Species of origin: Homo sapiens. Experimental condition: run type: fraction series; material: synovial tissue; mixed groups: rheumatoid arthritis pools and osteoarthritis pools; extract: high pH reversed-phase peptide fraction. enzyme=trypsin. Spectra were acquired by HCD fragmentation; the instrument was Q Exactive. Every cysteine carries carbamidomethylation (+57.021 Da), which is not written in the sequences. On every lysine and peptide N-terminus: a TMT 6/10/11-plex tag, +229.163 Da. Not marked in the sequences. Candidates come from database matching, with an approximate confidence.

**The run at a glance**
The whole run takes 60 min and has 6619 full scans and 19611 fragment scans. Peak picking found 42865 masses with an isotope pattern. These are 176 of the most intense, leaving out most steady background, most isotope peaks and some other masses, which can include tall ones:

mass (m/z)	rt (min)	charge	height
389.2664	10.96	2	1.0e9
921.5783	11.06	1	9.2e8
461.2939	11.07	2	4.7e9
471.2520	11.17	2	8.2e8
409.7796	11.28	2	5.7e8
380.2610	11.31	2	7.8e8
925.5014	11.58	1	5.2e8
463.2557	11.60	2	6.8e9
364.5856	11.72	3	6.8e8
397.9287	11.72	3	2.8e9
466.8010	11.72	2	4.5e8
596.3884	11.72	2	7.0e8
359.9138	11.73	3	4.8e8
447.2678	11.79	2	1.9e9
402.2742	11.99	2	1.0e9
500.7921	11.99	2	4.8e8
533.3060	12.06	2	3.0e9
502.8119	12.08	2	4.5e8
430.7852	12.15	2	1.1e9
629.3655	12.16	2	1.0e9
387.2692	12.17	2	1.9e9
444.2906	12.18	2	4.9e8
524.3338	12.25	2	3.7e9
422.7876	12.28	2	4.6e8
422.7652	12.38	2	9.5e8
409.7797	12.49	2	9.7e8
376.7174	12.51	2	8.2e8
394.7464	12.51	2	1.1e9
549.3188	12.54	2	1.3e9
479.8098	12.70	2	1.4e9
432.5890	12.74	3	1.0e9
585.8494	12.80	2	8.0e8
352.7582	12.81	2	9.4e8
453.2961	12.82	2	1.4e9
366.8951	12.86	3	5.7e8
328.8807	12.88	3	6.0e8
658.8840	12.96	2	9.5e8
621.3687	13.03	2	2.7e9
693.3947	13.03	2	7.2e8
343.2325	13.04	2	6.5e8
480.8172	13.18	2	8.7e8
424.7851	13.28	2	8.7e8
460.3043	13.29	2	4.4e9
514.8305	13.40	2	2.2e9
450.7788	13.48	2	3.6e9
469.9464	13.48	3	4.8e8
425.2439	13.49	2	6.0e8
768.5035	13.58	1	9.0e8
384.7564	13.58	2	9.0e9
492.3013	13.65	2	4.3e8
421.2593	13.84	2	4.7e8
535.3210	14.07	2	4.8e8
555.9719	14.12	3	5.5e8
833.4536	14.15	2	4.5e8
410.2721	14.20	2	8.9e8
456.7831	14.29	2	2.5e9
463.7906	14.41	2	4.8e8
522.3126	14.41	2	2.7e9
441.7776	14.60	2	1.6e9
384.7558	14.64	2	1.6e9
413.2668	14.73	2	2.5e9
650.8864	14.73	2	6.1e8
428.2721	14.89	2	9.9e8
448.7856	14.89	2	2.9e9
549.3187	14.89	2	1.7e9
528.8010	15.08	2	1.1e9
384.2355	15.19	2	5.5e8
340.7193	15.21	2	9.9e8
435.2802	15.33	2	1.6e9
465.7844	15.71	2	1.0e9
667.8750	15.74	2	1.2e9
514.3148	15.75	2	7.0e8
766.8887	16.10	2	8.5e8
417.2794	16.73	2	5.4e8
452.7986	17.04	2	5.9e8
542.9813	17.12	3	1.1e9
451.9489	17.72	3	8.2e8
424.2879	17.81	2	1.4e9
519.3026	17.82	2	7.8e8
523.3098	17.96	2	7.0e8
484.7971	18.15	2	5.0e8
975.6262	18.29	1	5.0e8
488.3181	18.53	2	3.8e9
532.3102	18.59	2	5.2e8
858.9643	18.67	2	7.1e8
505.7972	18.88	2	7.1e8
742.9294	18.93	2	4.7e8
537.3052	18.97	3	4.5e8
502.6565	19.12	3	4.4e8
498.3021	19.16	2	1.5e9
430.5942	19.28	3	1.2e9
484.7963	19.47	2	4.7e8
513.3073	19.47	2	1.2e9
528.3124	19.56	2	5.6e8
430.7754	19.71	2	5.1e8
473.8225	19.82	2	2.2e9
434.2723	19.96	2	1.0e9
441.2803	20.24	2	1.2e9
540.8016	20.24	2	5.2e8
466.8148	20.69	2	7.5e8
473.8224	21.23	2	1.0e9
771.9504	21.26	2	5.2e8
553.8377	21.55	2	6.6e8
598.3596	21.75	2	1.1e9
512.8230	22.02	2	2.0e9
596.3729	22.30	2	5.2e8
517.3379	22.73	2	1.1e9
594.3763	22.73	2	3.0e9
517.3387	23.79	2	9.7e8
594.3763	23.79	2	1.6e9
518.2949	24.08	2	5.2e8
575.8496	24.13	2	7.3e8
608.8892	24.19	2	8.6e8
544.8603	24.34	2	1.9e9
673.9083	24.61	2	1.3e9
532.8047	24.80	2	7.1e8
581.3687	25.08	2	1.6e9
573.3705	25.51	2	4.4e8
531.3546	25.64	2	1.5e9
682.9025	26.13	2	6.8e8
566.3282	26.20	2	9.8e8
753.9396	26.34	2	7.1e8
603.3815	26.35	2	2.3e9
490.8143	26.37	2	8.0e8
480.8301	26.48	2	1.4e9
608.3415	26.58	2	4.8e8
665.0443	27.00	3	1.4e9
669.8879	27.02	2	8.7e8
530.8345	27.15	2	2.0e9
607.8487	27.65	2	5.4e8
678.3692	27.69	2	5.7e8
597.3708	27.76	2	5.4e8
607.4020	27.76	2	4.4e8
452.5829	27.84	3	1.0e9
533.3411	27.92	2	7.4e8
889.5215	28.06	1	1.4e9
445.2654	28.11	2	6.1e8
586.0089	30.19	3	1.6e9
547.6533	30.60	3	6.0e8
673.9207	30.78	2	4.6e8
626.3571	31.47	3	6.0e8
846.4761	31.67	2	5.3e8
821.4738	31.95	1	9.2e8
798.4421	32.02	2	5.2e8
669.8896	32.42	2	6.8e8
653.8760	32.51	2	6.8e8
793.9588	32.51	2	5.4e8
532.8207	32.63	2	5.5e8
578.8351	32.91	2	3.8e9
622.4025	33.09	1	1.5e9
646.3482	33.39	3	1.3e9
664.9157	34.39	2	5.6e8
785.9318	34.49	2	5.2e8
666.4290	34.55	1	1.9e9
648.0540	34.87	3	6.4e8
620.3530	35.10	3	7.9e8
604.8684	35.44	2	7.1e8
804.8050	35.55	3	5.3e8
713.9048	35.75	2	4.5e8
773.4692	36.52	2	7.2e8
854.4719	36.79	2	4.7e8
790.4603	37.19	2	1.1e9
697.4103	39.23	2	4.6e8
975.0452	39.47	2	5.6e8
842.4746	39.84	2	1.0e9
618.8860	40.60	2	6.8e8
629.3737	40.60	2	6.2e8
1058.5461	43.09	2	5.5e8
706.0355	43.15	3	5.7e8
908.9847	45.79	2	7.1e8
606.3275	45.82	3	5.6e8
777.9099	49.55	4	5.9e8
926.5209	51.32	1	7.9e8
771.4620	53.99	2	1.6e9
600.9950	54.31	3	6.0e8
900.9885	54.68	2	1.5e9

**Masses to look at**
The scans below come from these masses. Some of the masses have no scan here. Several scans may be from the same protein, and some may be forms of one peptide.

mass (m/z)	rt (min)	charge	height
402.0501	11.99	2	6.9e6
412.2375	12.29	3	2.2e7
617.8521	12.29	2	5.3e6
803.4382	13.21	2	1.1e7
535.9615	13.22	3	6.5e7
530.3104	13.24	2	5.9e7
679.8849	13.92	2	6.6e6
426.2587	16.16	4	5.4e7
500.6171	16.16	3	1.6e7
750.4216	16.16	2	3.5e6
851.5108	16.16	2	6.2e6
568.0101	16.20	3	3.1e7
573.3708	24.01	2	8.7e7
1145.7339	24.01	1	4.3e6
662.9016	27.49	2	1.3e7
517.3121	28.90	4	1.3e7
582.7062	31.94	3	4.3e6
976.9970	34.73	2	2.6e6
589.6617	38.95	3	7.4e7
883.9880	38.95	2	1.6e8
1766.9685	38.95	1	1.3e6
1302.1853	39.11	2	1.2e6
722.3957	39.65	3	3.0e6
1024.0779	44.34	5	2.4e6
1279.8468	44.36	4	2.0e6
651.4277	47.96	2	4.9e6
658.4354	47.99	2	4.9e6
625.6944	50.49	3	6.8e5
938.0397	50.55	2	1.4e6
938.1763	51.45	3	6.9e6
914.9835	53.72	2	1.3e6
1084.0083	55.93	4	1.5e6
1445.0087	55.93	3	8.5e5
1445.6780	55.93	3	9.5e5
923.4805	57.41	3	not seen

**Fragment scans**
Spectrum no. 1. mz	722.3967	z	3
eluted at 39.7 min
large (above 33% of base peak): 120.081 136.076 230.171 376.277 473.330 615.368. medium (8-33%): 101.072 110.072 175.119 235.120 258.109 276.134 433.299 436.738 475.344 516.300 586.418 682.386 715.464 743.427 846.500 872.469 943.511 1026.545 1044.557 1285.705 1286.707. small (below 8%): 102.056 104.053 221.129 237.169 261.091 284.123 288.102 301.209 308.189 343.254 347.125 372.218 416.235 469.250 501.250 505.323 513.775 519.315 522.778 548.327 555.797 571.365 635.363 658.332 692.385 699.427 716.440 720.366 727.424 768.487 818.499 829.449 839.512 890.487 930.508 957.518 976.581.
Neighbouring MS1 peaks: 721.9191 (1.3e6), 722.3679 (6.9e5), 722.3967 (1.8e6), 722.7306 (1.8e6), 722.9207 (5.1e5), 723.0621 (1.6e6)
Fragment assignments:
- 101.072: imm(Q)
- 102.056: imm(E)
- 104.053: imm(M)
- 120.081: imm(F)
- 230.171: whole tag
- 237.169: y2++
- 258.109: internal QE
- 261.091: internal ME
- 276.134: internal FQ
- 301.209: b1
- 376.277: y1
- 473.330: y2
- 516.300: b3
- 586.418: y3
- 615.368: b4
- 715.464: y4
- 743.427: b5
- 846.500: y5
- 872.469: b6
- 943.511: b7
- 1026.545: b8-H2O
- 1044.557: b8
Peptide call: ANTVQEATFQMELPK - near certain

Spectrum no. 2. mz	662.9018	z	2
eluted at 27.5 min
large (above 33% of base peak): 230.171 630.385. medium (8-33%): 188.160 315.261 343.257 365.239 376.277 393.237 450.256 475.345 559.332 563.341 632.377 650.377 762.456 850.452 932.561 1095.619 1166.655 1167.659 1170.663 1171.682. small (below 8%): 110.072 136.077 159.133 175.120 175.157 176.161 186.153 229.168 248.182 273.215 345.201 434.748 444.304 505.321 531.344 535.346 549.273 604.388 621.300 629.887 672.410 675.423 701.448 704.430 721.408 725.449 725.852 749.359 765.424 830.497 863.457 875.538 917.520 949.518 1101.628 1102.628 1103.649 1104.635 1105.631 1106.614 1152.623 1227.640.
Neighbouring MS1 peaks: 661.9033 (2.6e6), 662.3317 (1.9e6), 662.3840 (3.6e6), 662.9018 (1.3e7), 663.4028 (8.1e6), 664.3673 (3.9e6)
Fragment assignments:
- 136.077: imm(Y)
- 230.171: whole tag
- 365.239: a1
- 376.277: y1
- 393.237: b1
- 450.256: b2
- 475.345: y2
- 535.346: a3
- 563.341: b3
- 604.388: y3
- 650.377: b4
- 675.423: y4
- 721.408: b5
- 762.456: y5
- 850.452: b6
- 875.538: y6
- 932.561: y7
- 949.518: b7
Peptide call: YGLSAEVK - near certain

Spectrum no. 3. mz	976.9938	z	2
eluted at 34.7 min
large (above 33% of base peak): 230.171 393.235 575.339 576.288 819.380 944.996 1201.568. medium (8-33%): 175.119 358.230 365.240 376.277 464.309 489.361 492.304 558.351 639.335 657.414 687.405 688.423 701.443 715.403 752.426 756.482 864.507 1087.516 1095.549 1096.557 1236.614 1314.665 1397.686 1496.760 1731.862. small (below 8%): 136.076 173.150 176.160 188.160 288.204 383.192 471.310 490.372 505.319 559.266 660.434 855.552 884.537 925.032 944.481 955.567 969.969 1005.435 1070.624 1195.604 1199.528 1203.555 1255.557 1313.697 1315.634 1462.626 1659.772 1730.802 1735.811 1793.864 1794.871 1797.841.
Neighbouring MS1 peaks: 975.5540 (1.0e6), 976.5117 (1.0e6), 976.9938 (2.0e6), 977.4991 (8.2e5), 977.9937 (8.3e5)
Fragment assignments:
- 136.076: imm(Y)
- 175.119: y1
- 230.171: whole tag
- 288.204: y2
- 365.240: a1
- 383.192: internal PVAD
- 393.235: b1
- 464.309: a2
- 492.304: b2
- 559.266: y4-NH3
- 575.339: b3-CH4SO
- 576.288: y4
- 639.335: b3
- 688.423: b4-CH4SO
- 752.426: b4
- 819.380: y6
- 944.996: prec-CH4SO++
- 1005.435: y8
- 1201.568: y10
- 1313.697: b10-CH4SO
- 1314.665: y11
- 1397.686: y12-CH4SO
- 1496.760: y13-CH4SO
Peptide call: YVM(ox)LPVADQDQCIR - near certain
Probable second peptide in the scan: QLSVVVPSYNEEK, 2+, precursor 975.56. Ions: y1 376.277, b2 471.310, y2 505.319, b4 657.414, b5 756.482, b6 855.552, y7 1095.549

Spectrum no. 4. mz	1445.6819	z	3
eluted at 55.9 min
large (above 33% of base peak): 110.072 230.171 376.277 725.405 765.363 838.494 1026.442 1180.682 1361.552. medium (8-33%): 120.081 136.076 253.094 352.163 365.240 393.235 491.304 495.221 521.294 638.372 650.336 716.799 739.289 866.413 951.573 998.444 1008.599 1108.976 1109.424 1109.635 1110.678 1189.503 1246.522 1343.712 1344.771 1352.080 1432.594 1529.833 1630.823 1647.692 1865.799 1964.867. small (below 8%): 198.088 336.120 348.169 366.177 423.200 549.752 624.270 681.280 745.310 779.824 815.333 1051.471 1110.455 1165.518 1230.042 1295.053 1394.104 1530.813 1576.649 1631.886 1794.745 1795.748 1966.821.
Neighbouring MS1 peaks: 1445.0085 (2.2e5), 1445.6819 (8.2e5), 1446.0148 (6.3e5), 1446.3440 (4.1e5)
Fragment assignments:
- 110.072: imm(H)
- 120.081: imm(F)
- 136.076: imm(Y)
- 230.171: whole tag
- 253.094: internal HD
- 336.120: internal YGD
- 352.163: internal VHD
- 365.240: a1
- 366.177: internal HDL
- 376.277: y1
- 393.235: b1
- 423.200: internal AVHD
- 491.304: y2
- 495.221: internal HDLE
- 521.294: b2
- 638.372: y3
- 650.336: b3
- 725.405: y4
- 765.363: b4
- 838.494: y5
- 866.413: b5
- 951.573: y6
- 998.444: a6
- 1008.599: y7
- 1026.442: b6
- 1051.471: b17++
- 1108.976: b18++
- 1109.635: y8
- 1165.518: b19++
- 1180.682: y9
- 1189.503: b7
- 1230.042: b20++
- 1246.522: b8
- 1352.080: b22++
- 1361.552: b9
- 1432.594: b10
- 1529.833: y11
- 1576.649: b12
- 1647.692: b13
- 1794.745: b14
- 1795.748: b14 isotope
- 1865.799: b15
- 1964.867: b16
Peptide call: YQEDTCYGDAGSAFAVHDLEEDTWYATGILSFDK selected as M+2 - near certain

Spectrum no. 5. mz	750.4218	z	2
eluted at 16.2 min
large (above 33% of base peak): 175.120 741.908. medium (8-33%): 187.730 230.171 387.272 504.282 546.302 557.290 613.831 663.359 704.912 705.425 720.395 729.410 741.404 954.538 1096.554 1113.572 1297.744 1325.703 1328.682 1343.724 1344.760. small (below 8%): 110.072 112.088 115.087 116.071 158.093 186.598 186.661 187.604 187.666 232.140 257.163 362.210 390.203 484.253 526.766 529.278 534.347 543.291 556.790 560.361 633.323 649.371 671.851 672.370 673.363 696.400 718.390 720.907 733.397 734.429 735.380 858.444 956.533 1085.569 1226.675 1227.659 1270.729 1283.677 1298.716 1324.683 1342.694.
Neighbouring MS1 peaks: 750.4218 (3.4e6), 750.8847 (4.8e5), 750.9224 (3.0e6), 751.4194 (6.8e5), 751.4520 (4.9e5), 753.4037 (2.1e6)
Fragment assignments:
- 112.088: imm(R-NH3)
- 158.093: y1-NH3
- 175.120: y1
- 230.171: whole tag
- 257.163: y2-NH3
- 362.210: a1
- 387.272: y3
- 390.203: b1
- 484.253: b6-NH3++
- 529.278: b2-NH3
- 546.302: b2
- 557.290: b7++
- 613.831: b8++
- 663.359: b9++
- 741.404: prec-H2O++
- 741.908: prec-NH3++
- 954.538: y8
- 1085.569: a7
- 1096.554: b7-NH3
- 1113.572: b7
- 1325.703: b9
Peptide call: CRPVNQEIVR - near certain

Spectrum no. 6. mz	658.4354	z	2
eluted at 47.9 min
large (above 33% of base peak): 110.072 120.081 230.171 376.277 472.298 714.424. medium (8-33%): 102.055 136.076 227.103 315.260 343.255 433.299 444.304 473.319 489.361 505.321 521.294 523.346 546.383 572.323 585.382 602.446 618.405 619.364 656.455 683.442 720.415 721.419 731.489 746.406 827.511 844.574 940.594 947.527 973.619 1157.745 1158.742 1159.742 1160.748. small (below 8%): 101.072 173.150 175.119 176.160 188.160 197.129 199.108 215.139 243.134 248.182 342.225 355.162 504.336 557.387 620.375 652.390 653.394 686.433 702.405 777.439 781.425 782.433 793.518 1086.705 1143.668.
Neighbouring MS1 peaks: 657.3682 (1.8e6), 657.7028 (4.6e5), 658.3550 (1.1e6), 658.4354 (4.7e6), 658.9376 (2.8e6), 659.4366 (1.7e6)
Fragment assignments:
- 102.055: imm(E)
- 230.171: whole tag
- 315.260: a1
- 343.255: b1
- 376.277: y1
- 444.304: a2
- 472.298: b2
- 489.361: y2
- 557.387: a3
- 585.382: b3
- 602.446: y3
- 686.433: a4
- 714.424: b4
- 731.489: y4
- 827.511: b5
- 844.574: y5
- 940.594: b6
- 973.619: y6
Peptide call: LEIELLK - near certain

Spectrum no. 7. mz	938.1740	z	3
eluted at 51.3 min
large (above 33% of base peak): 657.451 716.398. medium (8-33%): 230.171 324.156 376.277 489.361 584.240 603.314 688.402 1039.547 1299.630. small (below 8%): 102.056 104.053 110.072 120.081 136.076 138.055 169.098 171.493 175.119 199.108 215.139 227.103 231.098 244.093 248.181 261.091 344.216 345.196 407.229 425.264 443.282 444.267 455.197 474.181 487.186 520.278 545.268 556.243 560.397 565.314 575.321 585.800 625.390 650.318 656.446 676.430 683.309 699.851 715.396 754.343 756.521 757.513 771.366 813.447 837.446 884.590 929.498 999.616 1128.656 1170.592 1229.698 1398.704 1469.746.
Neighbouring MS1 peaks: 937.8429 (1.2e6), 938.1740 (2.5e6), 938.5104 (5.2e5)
Fragment assignments:
- 102.056: imm(E)
- 104.053: imm(M)
- 169.098: internal PA
- 199.108: internal PE-CO
- 215.139: internal LT
- 227.103: internal PE
- 230.171: whole tag
- 231.098: internal TE
- 244.093: internal DQ
- 261.091: internal EM
- 324.156: internal PPE
- 344.216: b1
- 376.277: y1
- 443.282: b2
- 455.197: internal PPEM
- 474.181: internal TEDQ
- 487.186: internal PEME
- 489.361: y2
- 560.397: y3
- 575.321: a3
- 584.240: internal PPEME
- 603.314: b3
- 657.451: y4
- 683.309: internal PPEMEV
- 688.402: a4
- 716.398: b4
- 756.521: y5
- 813.447: b5
- 884.590: y6
- 999.616: y7
- 1039.547: b7
- 1128.656: y8
- 1170.592: b8
- 1229.698: y9
- 1299.630: b9
- 1398.704: b10
- 1469.746: b11
Peptide call: NVCLPPEMEVALTEDQVPALK selected as M+1 - very likely

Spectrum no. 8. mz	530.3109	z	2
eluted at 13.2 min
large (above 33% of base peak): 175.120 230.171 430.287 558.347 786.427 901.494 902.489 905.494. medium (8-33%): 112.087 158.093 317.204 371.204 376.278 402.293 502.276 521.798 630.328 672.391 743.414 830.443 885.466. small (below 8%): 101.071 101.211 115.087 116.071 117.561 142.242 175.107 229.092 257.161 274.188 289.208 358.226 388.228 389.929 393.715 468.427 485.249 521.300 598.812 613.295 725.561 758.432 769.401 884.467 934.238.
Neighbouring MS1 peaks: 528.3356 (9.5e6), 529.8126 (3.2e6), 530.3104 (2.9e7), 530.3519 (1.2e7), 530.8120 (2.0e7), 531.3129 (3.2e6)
Fragment assignments:
- 101.071: imm(Q)
- 112.087: imm(R-NH3)
- 158.093: y1-NH3
- 175.120: y1
- 229.092: internal NN
- 230.171: whole tag
- 257.161: y2-NH3
- 274.188: y2
- 289.208: a1
- 317.204: b1
- 371.204: y3-NH3
- 388.228: y3
- 402.293: a2
- 430.287: b2
- 485.249: y4-NH3
- 502.276: y4
- 521.300: prec-H2O++
- 521.798: prec-NH3++
- 558.347: b3
- 630.328: y5
- 672.391: b4
- 743.414: y6
- 758.432: a5
- 769.401: b5-NH3
- 786.427: b5
Peptide call: SIQNNVR - near certain

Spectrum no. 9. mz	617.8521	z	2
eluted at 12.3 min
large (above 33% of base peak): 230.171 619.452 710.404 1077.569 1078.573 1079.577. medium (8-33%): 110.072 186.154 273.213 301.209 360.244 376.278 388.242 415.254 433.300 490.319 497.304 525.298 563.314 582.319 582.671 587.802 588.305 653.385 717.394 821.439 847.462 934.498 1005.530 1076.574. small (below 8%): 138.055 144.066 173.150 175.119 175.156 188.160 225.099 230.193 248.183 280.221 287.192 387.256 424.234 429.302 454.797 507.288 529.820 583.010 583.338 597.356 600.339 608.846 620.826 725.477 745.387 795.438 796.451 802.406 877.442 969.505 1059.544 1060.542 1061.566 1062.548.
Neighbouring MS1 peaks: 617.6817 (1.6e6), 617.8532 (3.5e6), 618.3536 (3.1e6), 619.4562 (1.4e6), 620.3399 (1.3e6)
Fragment assignments:
- 110.072: imm(H)
- 230.171: whole tag
- 273.213: a1
- 301.209: b1
- 360.244: a2
- 376.278: y1
- 388.242: b2
- 424.234: y6++
- 433.300: y2
- 490.319: y3
- 497.304: a3
- 507.288: b3-H2O
- 525.298: b3
- 582.319: b4
- 608.846: prec-H2O++
- 653.385: y4
- 710.404: y5
- 717.394: a5
- 745.387: b5
- 802.406: b6
- 847.462: y6
- 934.498: y7
Peptide call: ASHGYGGK - near certain

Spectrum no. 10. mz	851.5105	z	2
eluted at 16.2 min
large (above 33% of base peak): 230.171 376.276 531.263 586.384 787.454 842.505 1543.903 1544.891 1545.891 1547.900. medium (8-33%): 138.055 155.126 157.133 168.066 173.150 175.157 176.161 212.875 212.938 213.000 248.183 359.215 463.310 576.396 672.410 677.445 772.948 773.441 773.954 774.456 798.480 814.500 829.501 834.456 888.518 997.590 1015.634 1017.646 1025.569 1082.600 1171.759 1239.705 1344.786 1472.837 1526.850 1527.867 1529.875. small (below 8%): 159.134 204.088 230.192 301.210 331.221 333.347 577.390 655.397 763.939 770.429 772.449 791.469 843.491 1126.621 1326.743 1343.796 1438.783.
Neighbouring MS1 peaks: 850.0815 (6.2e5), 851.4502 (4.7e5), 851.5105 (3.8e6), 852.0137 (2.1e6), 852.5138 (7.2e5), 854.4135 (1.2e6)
Fragment assignments:
- 230.171: whole tag
- 331.221: a1
- 359.215: b1
- 376.276: y1
- 463.310: y2
- 531.263: b3
- 576.396: y3
- 586.384: y6++
- 672.410: y8++
- 677.445: y4
- 814.500: y5
- 842.505: prec-H2O++
- 888.518: b4
- 997.590: a5
- 1025.569: b5
- 1126.621: b6
- 1171.759: y6
- 1239.705: b7
- 1326.743: b8
- 1343.796: y8
Peptide call: EGDKHTLSK - near certain

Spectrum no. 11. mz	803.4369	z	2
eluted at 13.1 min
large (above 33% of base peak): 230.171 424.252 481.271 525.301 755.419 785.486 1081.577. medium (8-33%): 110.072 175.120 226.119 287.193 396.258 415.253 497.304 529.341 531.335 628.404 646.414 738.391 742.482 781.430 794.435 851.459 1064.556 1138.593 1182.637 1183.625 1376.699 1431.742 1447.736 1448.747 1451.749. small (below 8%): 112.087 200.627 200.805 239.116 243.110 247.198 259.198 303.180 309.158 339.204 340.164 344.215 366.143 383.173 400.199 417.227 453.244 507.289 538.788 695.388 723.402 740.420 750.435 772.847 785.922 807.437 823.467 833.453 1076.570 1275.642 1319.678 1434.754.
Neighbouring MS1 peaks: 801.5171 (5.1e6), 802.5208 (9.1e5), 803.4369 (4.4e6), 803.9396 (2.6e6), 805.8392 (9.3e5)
Fragment assignments:
- 110.072: imm(H)
- 112.087: imm(R-NH3)
- 175.120: y1
- 226.119: internal QP
- 230.171: whole tag
- 239.116: internal HT
- 243.110: internal NQ
- 259.198: a1
- 287.193: b1
- 303.180: y2
- 339.204: internal PGAL
- 396.258: a2
- 400.199: y3-NH3
- 417.227: y3
- 424.252: b2
- 453.244: internal PGALN
- 497.304: a3
- 507.289: b3-H2O
- 525.301: b3
- 538.788: b9++
- 723.402: b5
- 738.391: y7-NH3
- 755.419: y7
- 794.435: prec-H2O++
- 823.467: a6
- 833.453: b6-H2O
- 851.459: b6
- 1064.556: y10-NH3
- 1076.570: b9
- 1081.577: y10
- 1182.637: y11
- 1319.678: y12
- 1431.742: b12
Peptide call: GHTPTQPGALNQR - near certain

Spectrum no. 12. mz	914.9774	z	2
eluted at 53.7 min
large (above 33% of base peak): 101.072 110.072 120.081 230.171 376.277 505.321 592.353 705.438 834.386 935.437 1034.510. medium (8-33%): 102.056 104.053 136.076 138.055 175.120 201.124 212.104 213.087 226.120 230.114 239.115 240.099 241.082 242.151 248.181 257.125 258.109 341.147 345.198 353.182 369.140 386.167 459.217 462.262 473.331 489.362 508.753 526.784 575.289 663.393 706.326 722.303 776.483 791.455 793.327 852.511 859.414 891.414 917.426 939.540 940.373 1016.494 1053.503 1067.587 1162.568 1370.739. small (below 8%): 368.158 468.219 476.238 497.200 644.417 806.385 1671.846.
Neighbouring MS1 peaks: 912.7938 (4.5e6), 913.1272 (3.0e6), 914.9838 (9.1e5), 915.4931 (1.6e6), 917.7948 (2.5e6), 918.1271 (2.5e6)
Fragment assignments:
- 102.056: imm(E)
- 104.053: imm(M)
- 120.081: imm(F)
- 230.171: whole tag
- 345.198: b1
- 376.277: y1
- 476.238: b2
- 505.321: y2
- 663.393: y4
- 722.303: b4
- 776.483: y5
- 793.327: b5
- 1053.503: b7
Peptide call: DMMDAFILSAEK - very likely

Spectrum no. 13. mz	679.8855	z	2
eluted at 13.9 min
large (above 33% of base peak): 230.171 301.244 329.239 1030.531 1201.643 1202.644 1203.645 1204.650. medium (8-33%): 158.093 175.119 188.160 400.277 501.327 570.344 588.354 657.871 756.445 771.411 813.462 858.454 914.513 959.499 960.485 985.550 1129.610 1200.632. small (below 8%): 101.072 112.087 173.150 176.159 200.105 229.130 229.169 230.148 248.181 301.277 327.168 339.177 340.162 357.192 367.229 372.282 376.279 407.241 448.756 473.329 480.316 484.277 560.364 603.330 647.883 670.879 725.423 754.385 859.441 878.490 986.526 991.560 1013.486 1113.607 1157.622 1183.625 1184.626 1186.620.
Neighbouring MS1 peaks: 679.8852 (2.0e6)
Fragment assignments:
- 101.072: imm(Q)
- 112.087: imm(R-NH3)
- 158.093: y1-NH3
- 175.119: y1
- 200.105: internal AQ
- 229.130: y2-NH3
- 230.171: whole tag
- 301.244: a1
- 327.168: internal PAGT
- 329.239: b1
- 357.192: y3-NH3
- 372.282: a2
- 400.277: b2
- 473.329: a3
- 501.327: b3
- 560.364: a4
- 570.344: b4-H2O
- 588.354: b4
- 603.330: y6
- 670.879: prec-H2O++
- 754.385: y8-NH3
- 756.445: b6
- 771.411: y8
- 813.462: b7
- 858.454: y9
- 914.513: b8
- 959.499: y10
- 985.550: b9
- 1013.486: y11-NH3
- 1030.531: y11
- 1113.607: b10
- 1184.626: b11
Peptide call: VATSPAGTAQAR - near certain

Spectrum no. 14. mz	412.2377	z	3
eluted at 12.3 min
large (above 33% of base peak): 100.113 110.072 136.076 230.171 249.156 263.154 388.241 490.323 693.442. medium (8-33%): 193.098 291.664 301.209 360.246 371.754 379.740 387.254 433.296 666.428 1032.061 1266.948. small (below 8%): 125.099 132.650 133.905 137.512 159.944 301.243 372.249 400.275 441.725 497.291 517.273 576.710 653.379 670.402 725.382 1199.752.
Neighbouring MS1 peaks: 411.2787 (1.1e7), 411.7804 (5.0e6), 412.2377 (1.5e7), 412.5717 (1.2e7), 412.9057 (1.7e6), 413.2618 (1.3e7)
Same neutral mass as scan 9, at another charge and at about the same time. Recurring here: scan 9's b1, b2, y2, y3 and y4.
Fragment assignments:
- 110.072: imm(H)
- 136.076: imm(Y)
- 230.171: whole tag
- 263.154: b3++
- 291.664: b4++
- 301.209: b1
- 360.246: a2
- 388.241: b2
- 433.296: y2
- 490.323: y3
- 653.379: y4
Peptide call: ASHGYGGK - near certain

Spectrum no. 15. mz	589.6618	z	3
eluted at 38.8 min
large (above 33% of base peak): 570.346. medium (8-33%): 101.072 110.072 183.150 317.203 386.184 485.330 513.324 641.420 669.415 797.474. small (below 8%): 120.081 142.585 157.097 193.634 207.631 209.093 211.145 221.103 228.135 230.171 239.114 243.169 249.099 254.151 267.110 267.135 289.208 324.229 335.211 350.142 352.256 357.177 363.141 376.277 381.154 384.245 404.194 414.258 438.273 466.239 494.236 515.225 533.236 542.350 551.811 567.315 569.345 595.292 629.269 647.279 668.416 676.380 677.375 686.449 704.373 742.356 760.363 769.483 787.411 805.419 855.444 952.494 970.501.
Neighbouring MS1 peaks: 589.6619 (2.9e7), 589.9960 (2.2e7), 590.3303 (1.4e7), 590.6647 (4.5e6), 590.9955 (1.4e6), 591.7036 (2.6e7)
Fragment assignments:
- 101.072: imm(Q)
- 110.072: imm(H)
- 120.081: imm(F)
- 157.097: internal VG
- 183.150: internal PI-CO
- 211.145: internal PI
- 221.103: internal HT-H2O
- 228.135: internal VQ
- 230.171: whole tag
- 239.114: internal HT
- 249.099: internal EH-H2O
- 254.151: internal PVG
- 267.110: internal EH
- 267.135: y2
- 289.208: a1
- 317.203: b1
- 324.229: internal PIL
- 357.177: internal LNE
- 363.141: internal NEH-H2O
- 381.154: internal NEH
- 386.184: y3-H2O
- 404.194: y3
- 414.258: b2
- 438.273: internal VQPI
- 485.330: a3
- 494.236: internal LNEH
- 513.324: b3
- 515.225: y4-H2O
- 533.236: y4
- 542.350: a4
- 567.315: internal PILNE
- 570.346: b4
- 629.269: y5-H2O
- 641.420: a5
- 647.279: y5
- 669.415: b5
- 704.373: internal PILNEH
- 742.356: y6-H2O
- 760.363: y6
- 769.483: a6
- 797.474: b6
- 855.444: y7-H2O
- 952.494: y8-H2O
- 970.501: y8
Peptide call: SPVGVQPILNEHTF - near certain

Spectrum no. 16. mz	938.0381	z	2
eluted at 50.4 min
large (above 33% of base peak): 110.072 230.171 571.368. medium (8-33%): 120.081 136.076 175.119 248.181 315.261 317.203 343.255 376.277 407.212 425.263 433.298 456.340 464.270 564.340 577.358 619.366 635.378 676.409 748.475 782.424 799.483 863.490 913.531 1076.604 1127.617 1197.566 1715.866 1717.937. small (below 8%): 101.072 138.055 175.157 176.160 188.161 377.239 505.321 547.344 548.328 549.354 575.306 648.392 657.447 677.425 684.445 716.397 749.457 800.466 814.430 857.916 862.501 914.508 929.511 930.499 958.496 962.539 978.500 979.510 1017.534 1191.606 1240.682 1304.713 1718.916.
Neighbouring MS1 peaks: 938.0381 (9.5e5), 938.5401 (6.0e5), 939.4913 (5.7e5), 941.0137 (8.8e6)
Fragment assignments:
- 230.171: whole tag
- 315.261: a1
- 343.255: b1
- 376.277: y1
- 433.298: y2
- 456.340: b2
- 564.340: y3
- 571.368: b3
- 635.378: y4
- 684.445: b4
- 799.483: b5
- 863.490: y6
- 913.531: b6
- 1076.604: y8
- 1127.617: b8
- 1304.713: y10
Peptide call: ILDIDNVDLAMGK - near certain

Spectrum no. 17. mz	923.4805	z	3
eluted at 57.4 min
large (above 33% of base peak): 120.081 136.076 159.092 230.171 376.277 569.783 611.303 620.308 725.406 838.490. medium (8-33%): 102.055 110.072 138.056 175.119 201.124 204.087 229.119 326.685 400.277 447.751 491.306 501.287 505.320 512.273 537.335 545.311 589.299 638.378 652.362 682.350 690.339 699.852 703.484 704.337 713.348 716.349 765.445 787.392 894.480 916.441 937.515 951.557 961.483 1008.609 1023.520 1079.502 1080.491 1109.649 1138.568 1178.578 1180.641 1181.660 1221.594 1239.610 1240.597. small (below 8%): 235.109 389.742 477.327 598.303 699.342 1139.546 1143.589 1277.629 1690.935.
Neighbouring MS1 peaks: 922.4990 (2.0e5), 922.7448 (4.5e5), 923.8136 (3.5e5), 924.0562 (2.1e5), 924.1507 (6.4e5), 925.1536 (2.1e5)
Fragment assignments:
- 102.055: imm(E)
- 110.072: imm(H)
- 120.081: imm(F)
- 136.076: imm(Y)
- 159.092: imm(W)
- 201.124: internal LS
- 229.119: internal DL
- 230.171: whole tag
- 235.109: internal YA
- 326.685: b4++
- 376.277: y1
- 400.277: b2
- 447.751: b6++
- 491.306: y2
- 512.273: b7++
- 537.335: b3
- 569.783: b8++
- 611.303: b9-H2O++
- 620.308: b9++
- 638.378: y3
- 652.362: b4
- 704.337: b10-H2O++
- 713.348: b10++
- 725.406: y4
- 765.445: b5
- 838.490: y5
- 894.480: b6
- 951.557: y6
- 1008.609: y7
- 1023.520: b7
- 1109.649: y8
- 1138.568: b8
- 1221.594: b9-H2O
- 1239.610: b9
Peptide call: AVHDLEEDTWYATGILSFDK - near certain

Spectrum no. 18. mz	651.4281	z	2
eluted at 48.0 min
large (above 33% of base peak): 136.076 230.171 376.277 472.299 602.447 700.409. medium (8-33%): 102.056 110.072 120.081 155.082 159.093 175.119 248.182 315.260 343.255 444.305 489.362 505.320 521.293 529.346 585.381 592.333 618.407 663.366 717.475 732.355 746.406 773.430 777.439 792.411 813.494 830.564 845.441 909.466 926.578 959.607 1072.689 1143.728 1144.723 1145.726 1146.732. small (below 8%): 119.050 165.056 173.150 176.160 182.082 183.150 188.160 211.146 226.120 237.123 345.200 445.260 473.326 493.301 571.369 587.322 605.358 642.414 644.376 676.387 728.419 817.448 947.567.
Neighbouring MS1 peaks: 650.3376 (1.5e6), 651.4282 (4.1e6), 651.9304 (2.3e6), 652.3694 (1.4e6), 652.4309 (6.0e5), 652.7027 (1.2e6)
Fragment assignments:
- 102.056: imm(E)
- 230.171: whole tag
- 315.260: a1
- 343.255: b1
- 376.277: y1
- 444.305: a2
- 472.299: b2
- 489.362: y2
- 585.381: b3
- 602.447: y3
- 700.409: b4
- 717.475: y4
- 813.494: b5
- 830.564: y5
- 926.578: b6
- 959.607: y6
Peptide call: LEIDLLK - near certain

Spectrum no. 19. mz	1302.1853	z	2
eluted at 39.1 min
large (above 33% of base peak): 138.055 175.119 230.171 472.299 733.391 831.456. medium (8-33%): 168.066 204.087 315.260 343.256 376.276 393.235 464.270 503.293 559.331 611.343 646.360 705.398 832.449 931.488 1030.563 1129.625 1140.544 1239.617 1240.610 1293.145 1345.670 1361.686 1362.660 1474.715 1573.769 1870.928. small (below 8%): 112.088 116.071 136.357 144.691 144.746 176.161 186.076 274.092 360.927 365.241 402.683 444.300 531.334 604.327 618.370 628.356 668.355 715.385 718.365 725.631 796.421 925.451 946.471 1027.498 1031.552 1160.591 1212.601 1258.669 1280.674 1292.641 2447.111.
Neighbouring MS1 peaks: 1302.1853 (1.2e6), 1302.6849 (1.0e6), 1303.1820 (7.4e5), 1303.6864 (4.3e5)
Fragment assignments:
- 112.088: imm(R-NH3)
- 175.119: y1
- 230.171: whole tag
- 315.260: a1
- 343.256: b1
- 444.300: y4
- 472.299: b2
- 531.334: a3
- 559.331: b3
- 604.327: y5
- 628.356: b4-H2O
- 646.360: b4
- 705.398: a5
- 715.385: b5-H2O
- 718.365: y6
- 733.391: b5
- 831.456: y7
- 931.488: b7
- 946.471: y8
- 1030.563: b8
- 1129.625: b9
- 1160.591: y10
- 1258.669: b10
- 1345.670: y12
- 1474.715: y13
- 1573.769: y14
Peptide call: IESSSPTVVEGQTLDLNCVVAR - near certain

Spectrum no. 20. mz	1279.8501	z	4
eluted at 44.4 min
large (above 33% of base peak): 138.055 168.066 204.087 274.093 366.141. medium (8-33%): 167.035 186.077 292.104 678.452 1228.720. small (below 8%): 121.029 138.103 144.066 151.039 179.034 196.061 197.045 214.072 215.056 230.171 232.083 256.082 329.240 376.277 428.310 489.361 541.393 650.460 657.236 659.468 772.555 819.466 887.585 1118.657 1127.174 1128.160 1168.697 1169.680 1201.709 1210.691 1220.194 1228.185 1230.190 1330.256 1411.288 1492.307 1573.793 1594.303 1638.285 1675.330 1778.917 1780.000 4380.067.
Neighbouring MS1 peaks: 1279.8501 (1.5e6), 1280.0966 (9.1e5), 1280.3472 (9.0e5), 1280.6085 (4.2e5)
Fragment assignments:
- 138.055: ox HexNAc fragment
- 144.066: ox HexNAc fragment
- 168.066: ox HexNAc-2H2O
- 186.077: ox HexNAc-H2O
- 204.087: ox HexNAc
- 230.171: whole tag
- 274.093: ox NeuAc-H2O
- 292.104: ox NeuAc
- 329.240: b1
- 366.141: ox HexHexNAc
- 376.277: y1
- 428.310: b2
- 489.361: y2
- 541.393: b3
- 650.460: a4
- 657.236: ox HexHexNAcNeuAc
- 659.468: y4
- 678.452: b4
- 772.555: y5
- 887.585: y6
- 1127.174: Y0++
- 1228.720: Y1++
- 1330.256: Y2++
- 1411.288: Y3++
- 1492.307: Y4++
Peptide call: VVLHPN(HexNAc5Hex6NeuAc3)YSQVDIGLIK selected as M+2 - very likely

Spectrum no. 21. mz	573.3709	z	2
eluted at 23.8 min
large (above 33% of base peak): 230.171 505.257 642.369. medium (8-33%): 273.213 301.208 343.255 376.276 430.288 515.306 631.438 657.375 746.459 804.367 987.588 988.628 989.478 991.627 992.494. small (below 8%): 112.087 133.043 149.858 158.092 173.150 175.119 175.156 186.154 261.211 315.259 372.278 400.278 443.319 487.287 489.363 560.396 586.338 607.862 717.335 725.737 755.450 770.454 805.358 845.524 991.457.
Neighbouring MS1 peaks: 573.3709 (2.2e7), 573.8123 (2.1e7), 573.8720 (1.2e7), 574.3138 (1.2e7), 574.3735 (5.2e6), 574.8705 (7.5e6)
Fragment assignments:
- 230.171: whole tag
- 273.213: a1
- 301.208: b1
- 372.278: a2
- 376.276: y1
- 400.278: b2
- 489.363: y2
- 515.306: b3
- 560.396: y3
- 586.338: b4
- 631.438: y4
- 657.375: b5
- 746.459: y5
- 770.454: b6
- 845.524: y6
Peptide call: AVDAALK - near certain

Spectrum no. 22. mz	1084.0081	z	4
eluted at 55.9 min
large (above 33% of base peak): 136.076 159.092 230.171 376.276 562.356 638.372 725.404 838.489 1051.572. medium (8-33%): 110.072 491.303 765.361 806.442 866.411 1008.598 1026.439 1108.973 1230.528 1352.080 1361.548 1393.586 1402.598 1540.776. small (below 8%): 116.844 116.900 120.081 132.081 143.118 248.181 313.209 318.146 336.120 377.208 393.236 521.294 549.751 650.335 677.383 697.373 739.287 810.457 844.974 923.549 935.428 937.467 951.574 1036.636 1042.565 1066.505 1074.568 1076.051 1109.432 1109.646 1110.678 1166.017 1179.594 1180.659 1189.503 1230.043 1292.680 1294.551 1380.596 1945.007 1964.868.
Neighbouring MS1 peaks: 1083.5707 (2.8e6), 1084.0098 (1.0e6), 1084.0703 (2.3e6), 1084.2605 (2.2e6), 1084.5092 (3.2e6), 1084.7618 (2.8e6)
Against scan 17, the neutral mass is about 1564.58 Da heavier. The peaks in common include that scan's y1, y2, y3, y4, y5, y6, y7 and y8. Moved by the same mass, divided by the ion's charge: scan 17's b2 to 1964.868 (b16 here), b4++ to 1108.973 (b18++ here), b6++ to 1230.043 (b20++ here), b7++ to 1294.551 (b21++ here), b8++ to 1352.080 (b22++ here).
Fragment assignments:
- 110.072: imm(H)
- 120.081: imm(F)
- 136.076: imm(Y)
- 159.092: imm(W)
- 230.171: whole tag
- 336.120: internal YGD
- 376.276: y1
- 393.236: b1
- 491.303: y2
- 521.294: b2
- 638.372: y3
- 650.335: b3
- 725.404: y4
- 765.361: b4
- 838.489: y5
- 866.411: b5
- 951.574: y6
- 1008.598: y7
- 1026.439: b6
- 1108.973: b18++
- 1109.646: y8
- 1189.503: b7
- 1230.043: b20++
- 1294.551: b21++
- 1352.080: b22++
- 1361.548: b9
- 1393.586: b23-H2O++
- 1402.598: b23++
- 1964.868: b16
Peptide call: YQEDTCYGDAGSAFAVHDLEEDTWYATGILSFDK - near certain
Probable second peptide in the scan: M(ox)GPTELLIEMEDWK, 2+, precursor 1083.57. Ions: y2 562.356, y3 677.383, y5 937.467, y6 1066.505, y7 1179.594, y8 1292.680

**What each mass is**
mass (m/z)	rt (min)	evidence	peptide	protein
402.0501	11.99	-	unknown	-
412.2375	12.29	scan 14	ASHGYGGK	CTTN
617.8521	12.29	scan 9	ASHGYGGK	CTTN
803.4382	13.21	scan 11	GHTPTQPGALNQR	HSPG2
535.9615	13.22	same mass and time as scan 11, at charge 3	GHTPTQPGALNQR	HSPG2
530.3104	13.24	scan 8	SIQNNVR	ITIH4
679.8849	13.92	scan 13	VATSPAGTAQAR	HSPG2
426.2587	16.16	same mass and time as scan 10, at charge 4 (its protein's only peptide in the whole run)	EGDKHTLSK	S100A6 (rests on one peptide)
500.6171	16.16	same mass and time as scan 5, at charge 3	CRPVNQEIVR	HSPG2
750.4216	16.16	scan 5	CRPVNQEIVR	HSPG2
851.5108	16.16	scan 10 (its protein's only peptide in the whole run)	EGDKHTLSK	S100A6 (rests on one peptide)
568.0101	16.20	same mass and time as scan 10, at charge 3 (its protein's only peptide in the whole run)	EGDKHTLSK	S100A6 (rests on one peptide)
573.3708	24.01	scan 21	AVDAALK	KNG1
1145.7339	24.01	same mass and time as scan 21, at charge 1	AVDAALK	KNG1
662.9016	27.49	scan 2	YGLSAEVK	CNN1 (or a close relative)
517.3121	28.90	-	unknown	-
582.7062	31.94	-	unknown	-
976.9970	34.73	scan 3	YVM(ox)LPVADQDQCIR	HP
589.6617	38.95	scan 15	SPVGVQPILNEHTF	HP (or a close relative)
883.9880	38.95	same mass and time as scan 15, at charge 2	SPVGVQPILNEHTF	HP (or a close relative)
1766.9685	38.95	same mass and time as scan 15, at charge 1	SPVGVQPILNEHTF	HP (or a close relative)
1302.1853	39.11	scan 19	IESSSPTVVEGQTLDLNCVVAR	HSPG2
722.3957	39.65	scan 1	ANTVQEATFQMELPK	ITIH4
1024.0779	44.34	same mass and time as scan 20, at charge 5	VVLHPN(HexNAc5Hex6NeuAc3)YSQVDIGLIK selected as M+2	HP
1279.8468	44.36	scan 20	VVLHPN(HexNAc5Hex6NeuAc3)YSQVDIGLIK selected as M+2	HP
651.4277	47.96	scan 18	LEIDLLK	VCAM1 (or a close relative)
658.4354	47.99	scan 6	LEIELLK	VCAM1 (or a close relative)
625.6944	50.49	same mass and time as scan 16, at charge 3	ILDIDNVDLAMGK	TIMM44
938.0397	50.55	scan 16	ILDIDNVDLAMGK	TIMM44
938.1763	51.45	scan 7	NVCLPPEMEVALTEDQVPALK selected as M+1	MAP4
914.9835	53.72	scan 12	DMMDAFILSAEK	CYP1B1
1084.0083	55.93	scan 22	YQEDTCYGDAGSAFAVHDLEEDTWYATGILSFDK	HP
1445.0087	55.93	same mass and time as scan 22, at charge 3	YQEDTCYGDAGSAFAVHDLEEDTWYATGILSFDK	HP
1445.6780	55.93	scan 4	YQEDTCYGDAGSAFAVHDLEEDTWYATGILSFDK selected as M+2	HP
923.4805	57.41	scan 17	AVHDLEEDTWYATGILSFDK	HP

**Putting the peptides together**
- Scans 1 and 8: 2 peptides of Inter-alpha-trypsin inhibitor heavy chain H4 (ITIH4, Q14624). These scans cover residues 61-75 and 397-403 of its 930 residues.
- Scans 3, 4, 15, 17, 20 and 22: 5 peptides of Haptoglobin (HP, P00738). These scans cover residues 236-251, 298-311, 326-339 and 346-379 of its 406 residues. 1 of the peptides could also come from a close relative.
- Scans 5, 11, 13 and 19: 4 peptides of Basement membrane-specific heparan sulfate proteoglycan core protein (HSPG2, P98160). These scans cover residues 648-660, 869-878, 2026-2037 and 2634-2655 of its 4391 residues.
- Scans 6 and 18: 2 peptides of Vascular cell adhesion protein 1 (VCAM1, P19320). These scans cover residues 148-154 and 436-442 of its 739 residues. Each could also come from a close relative.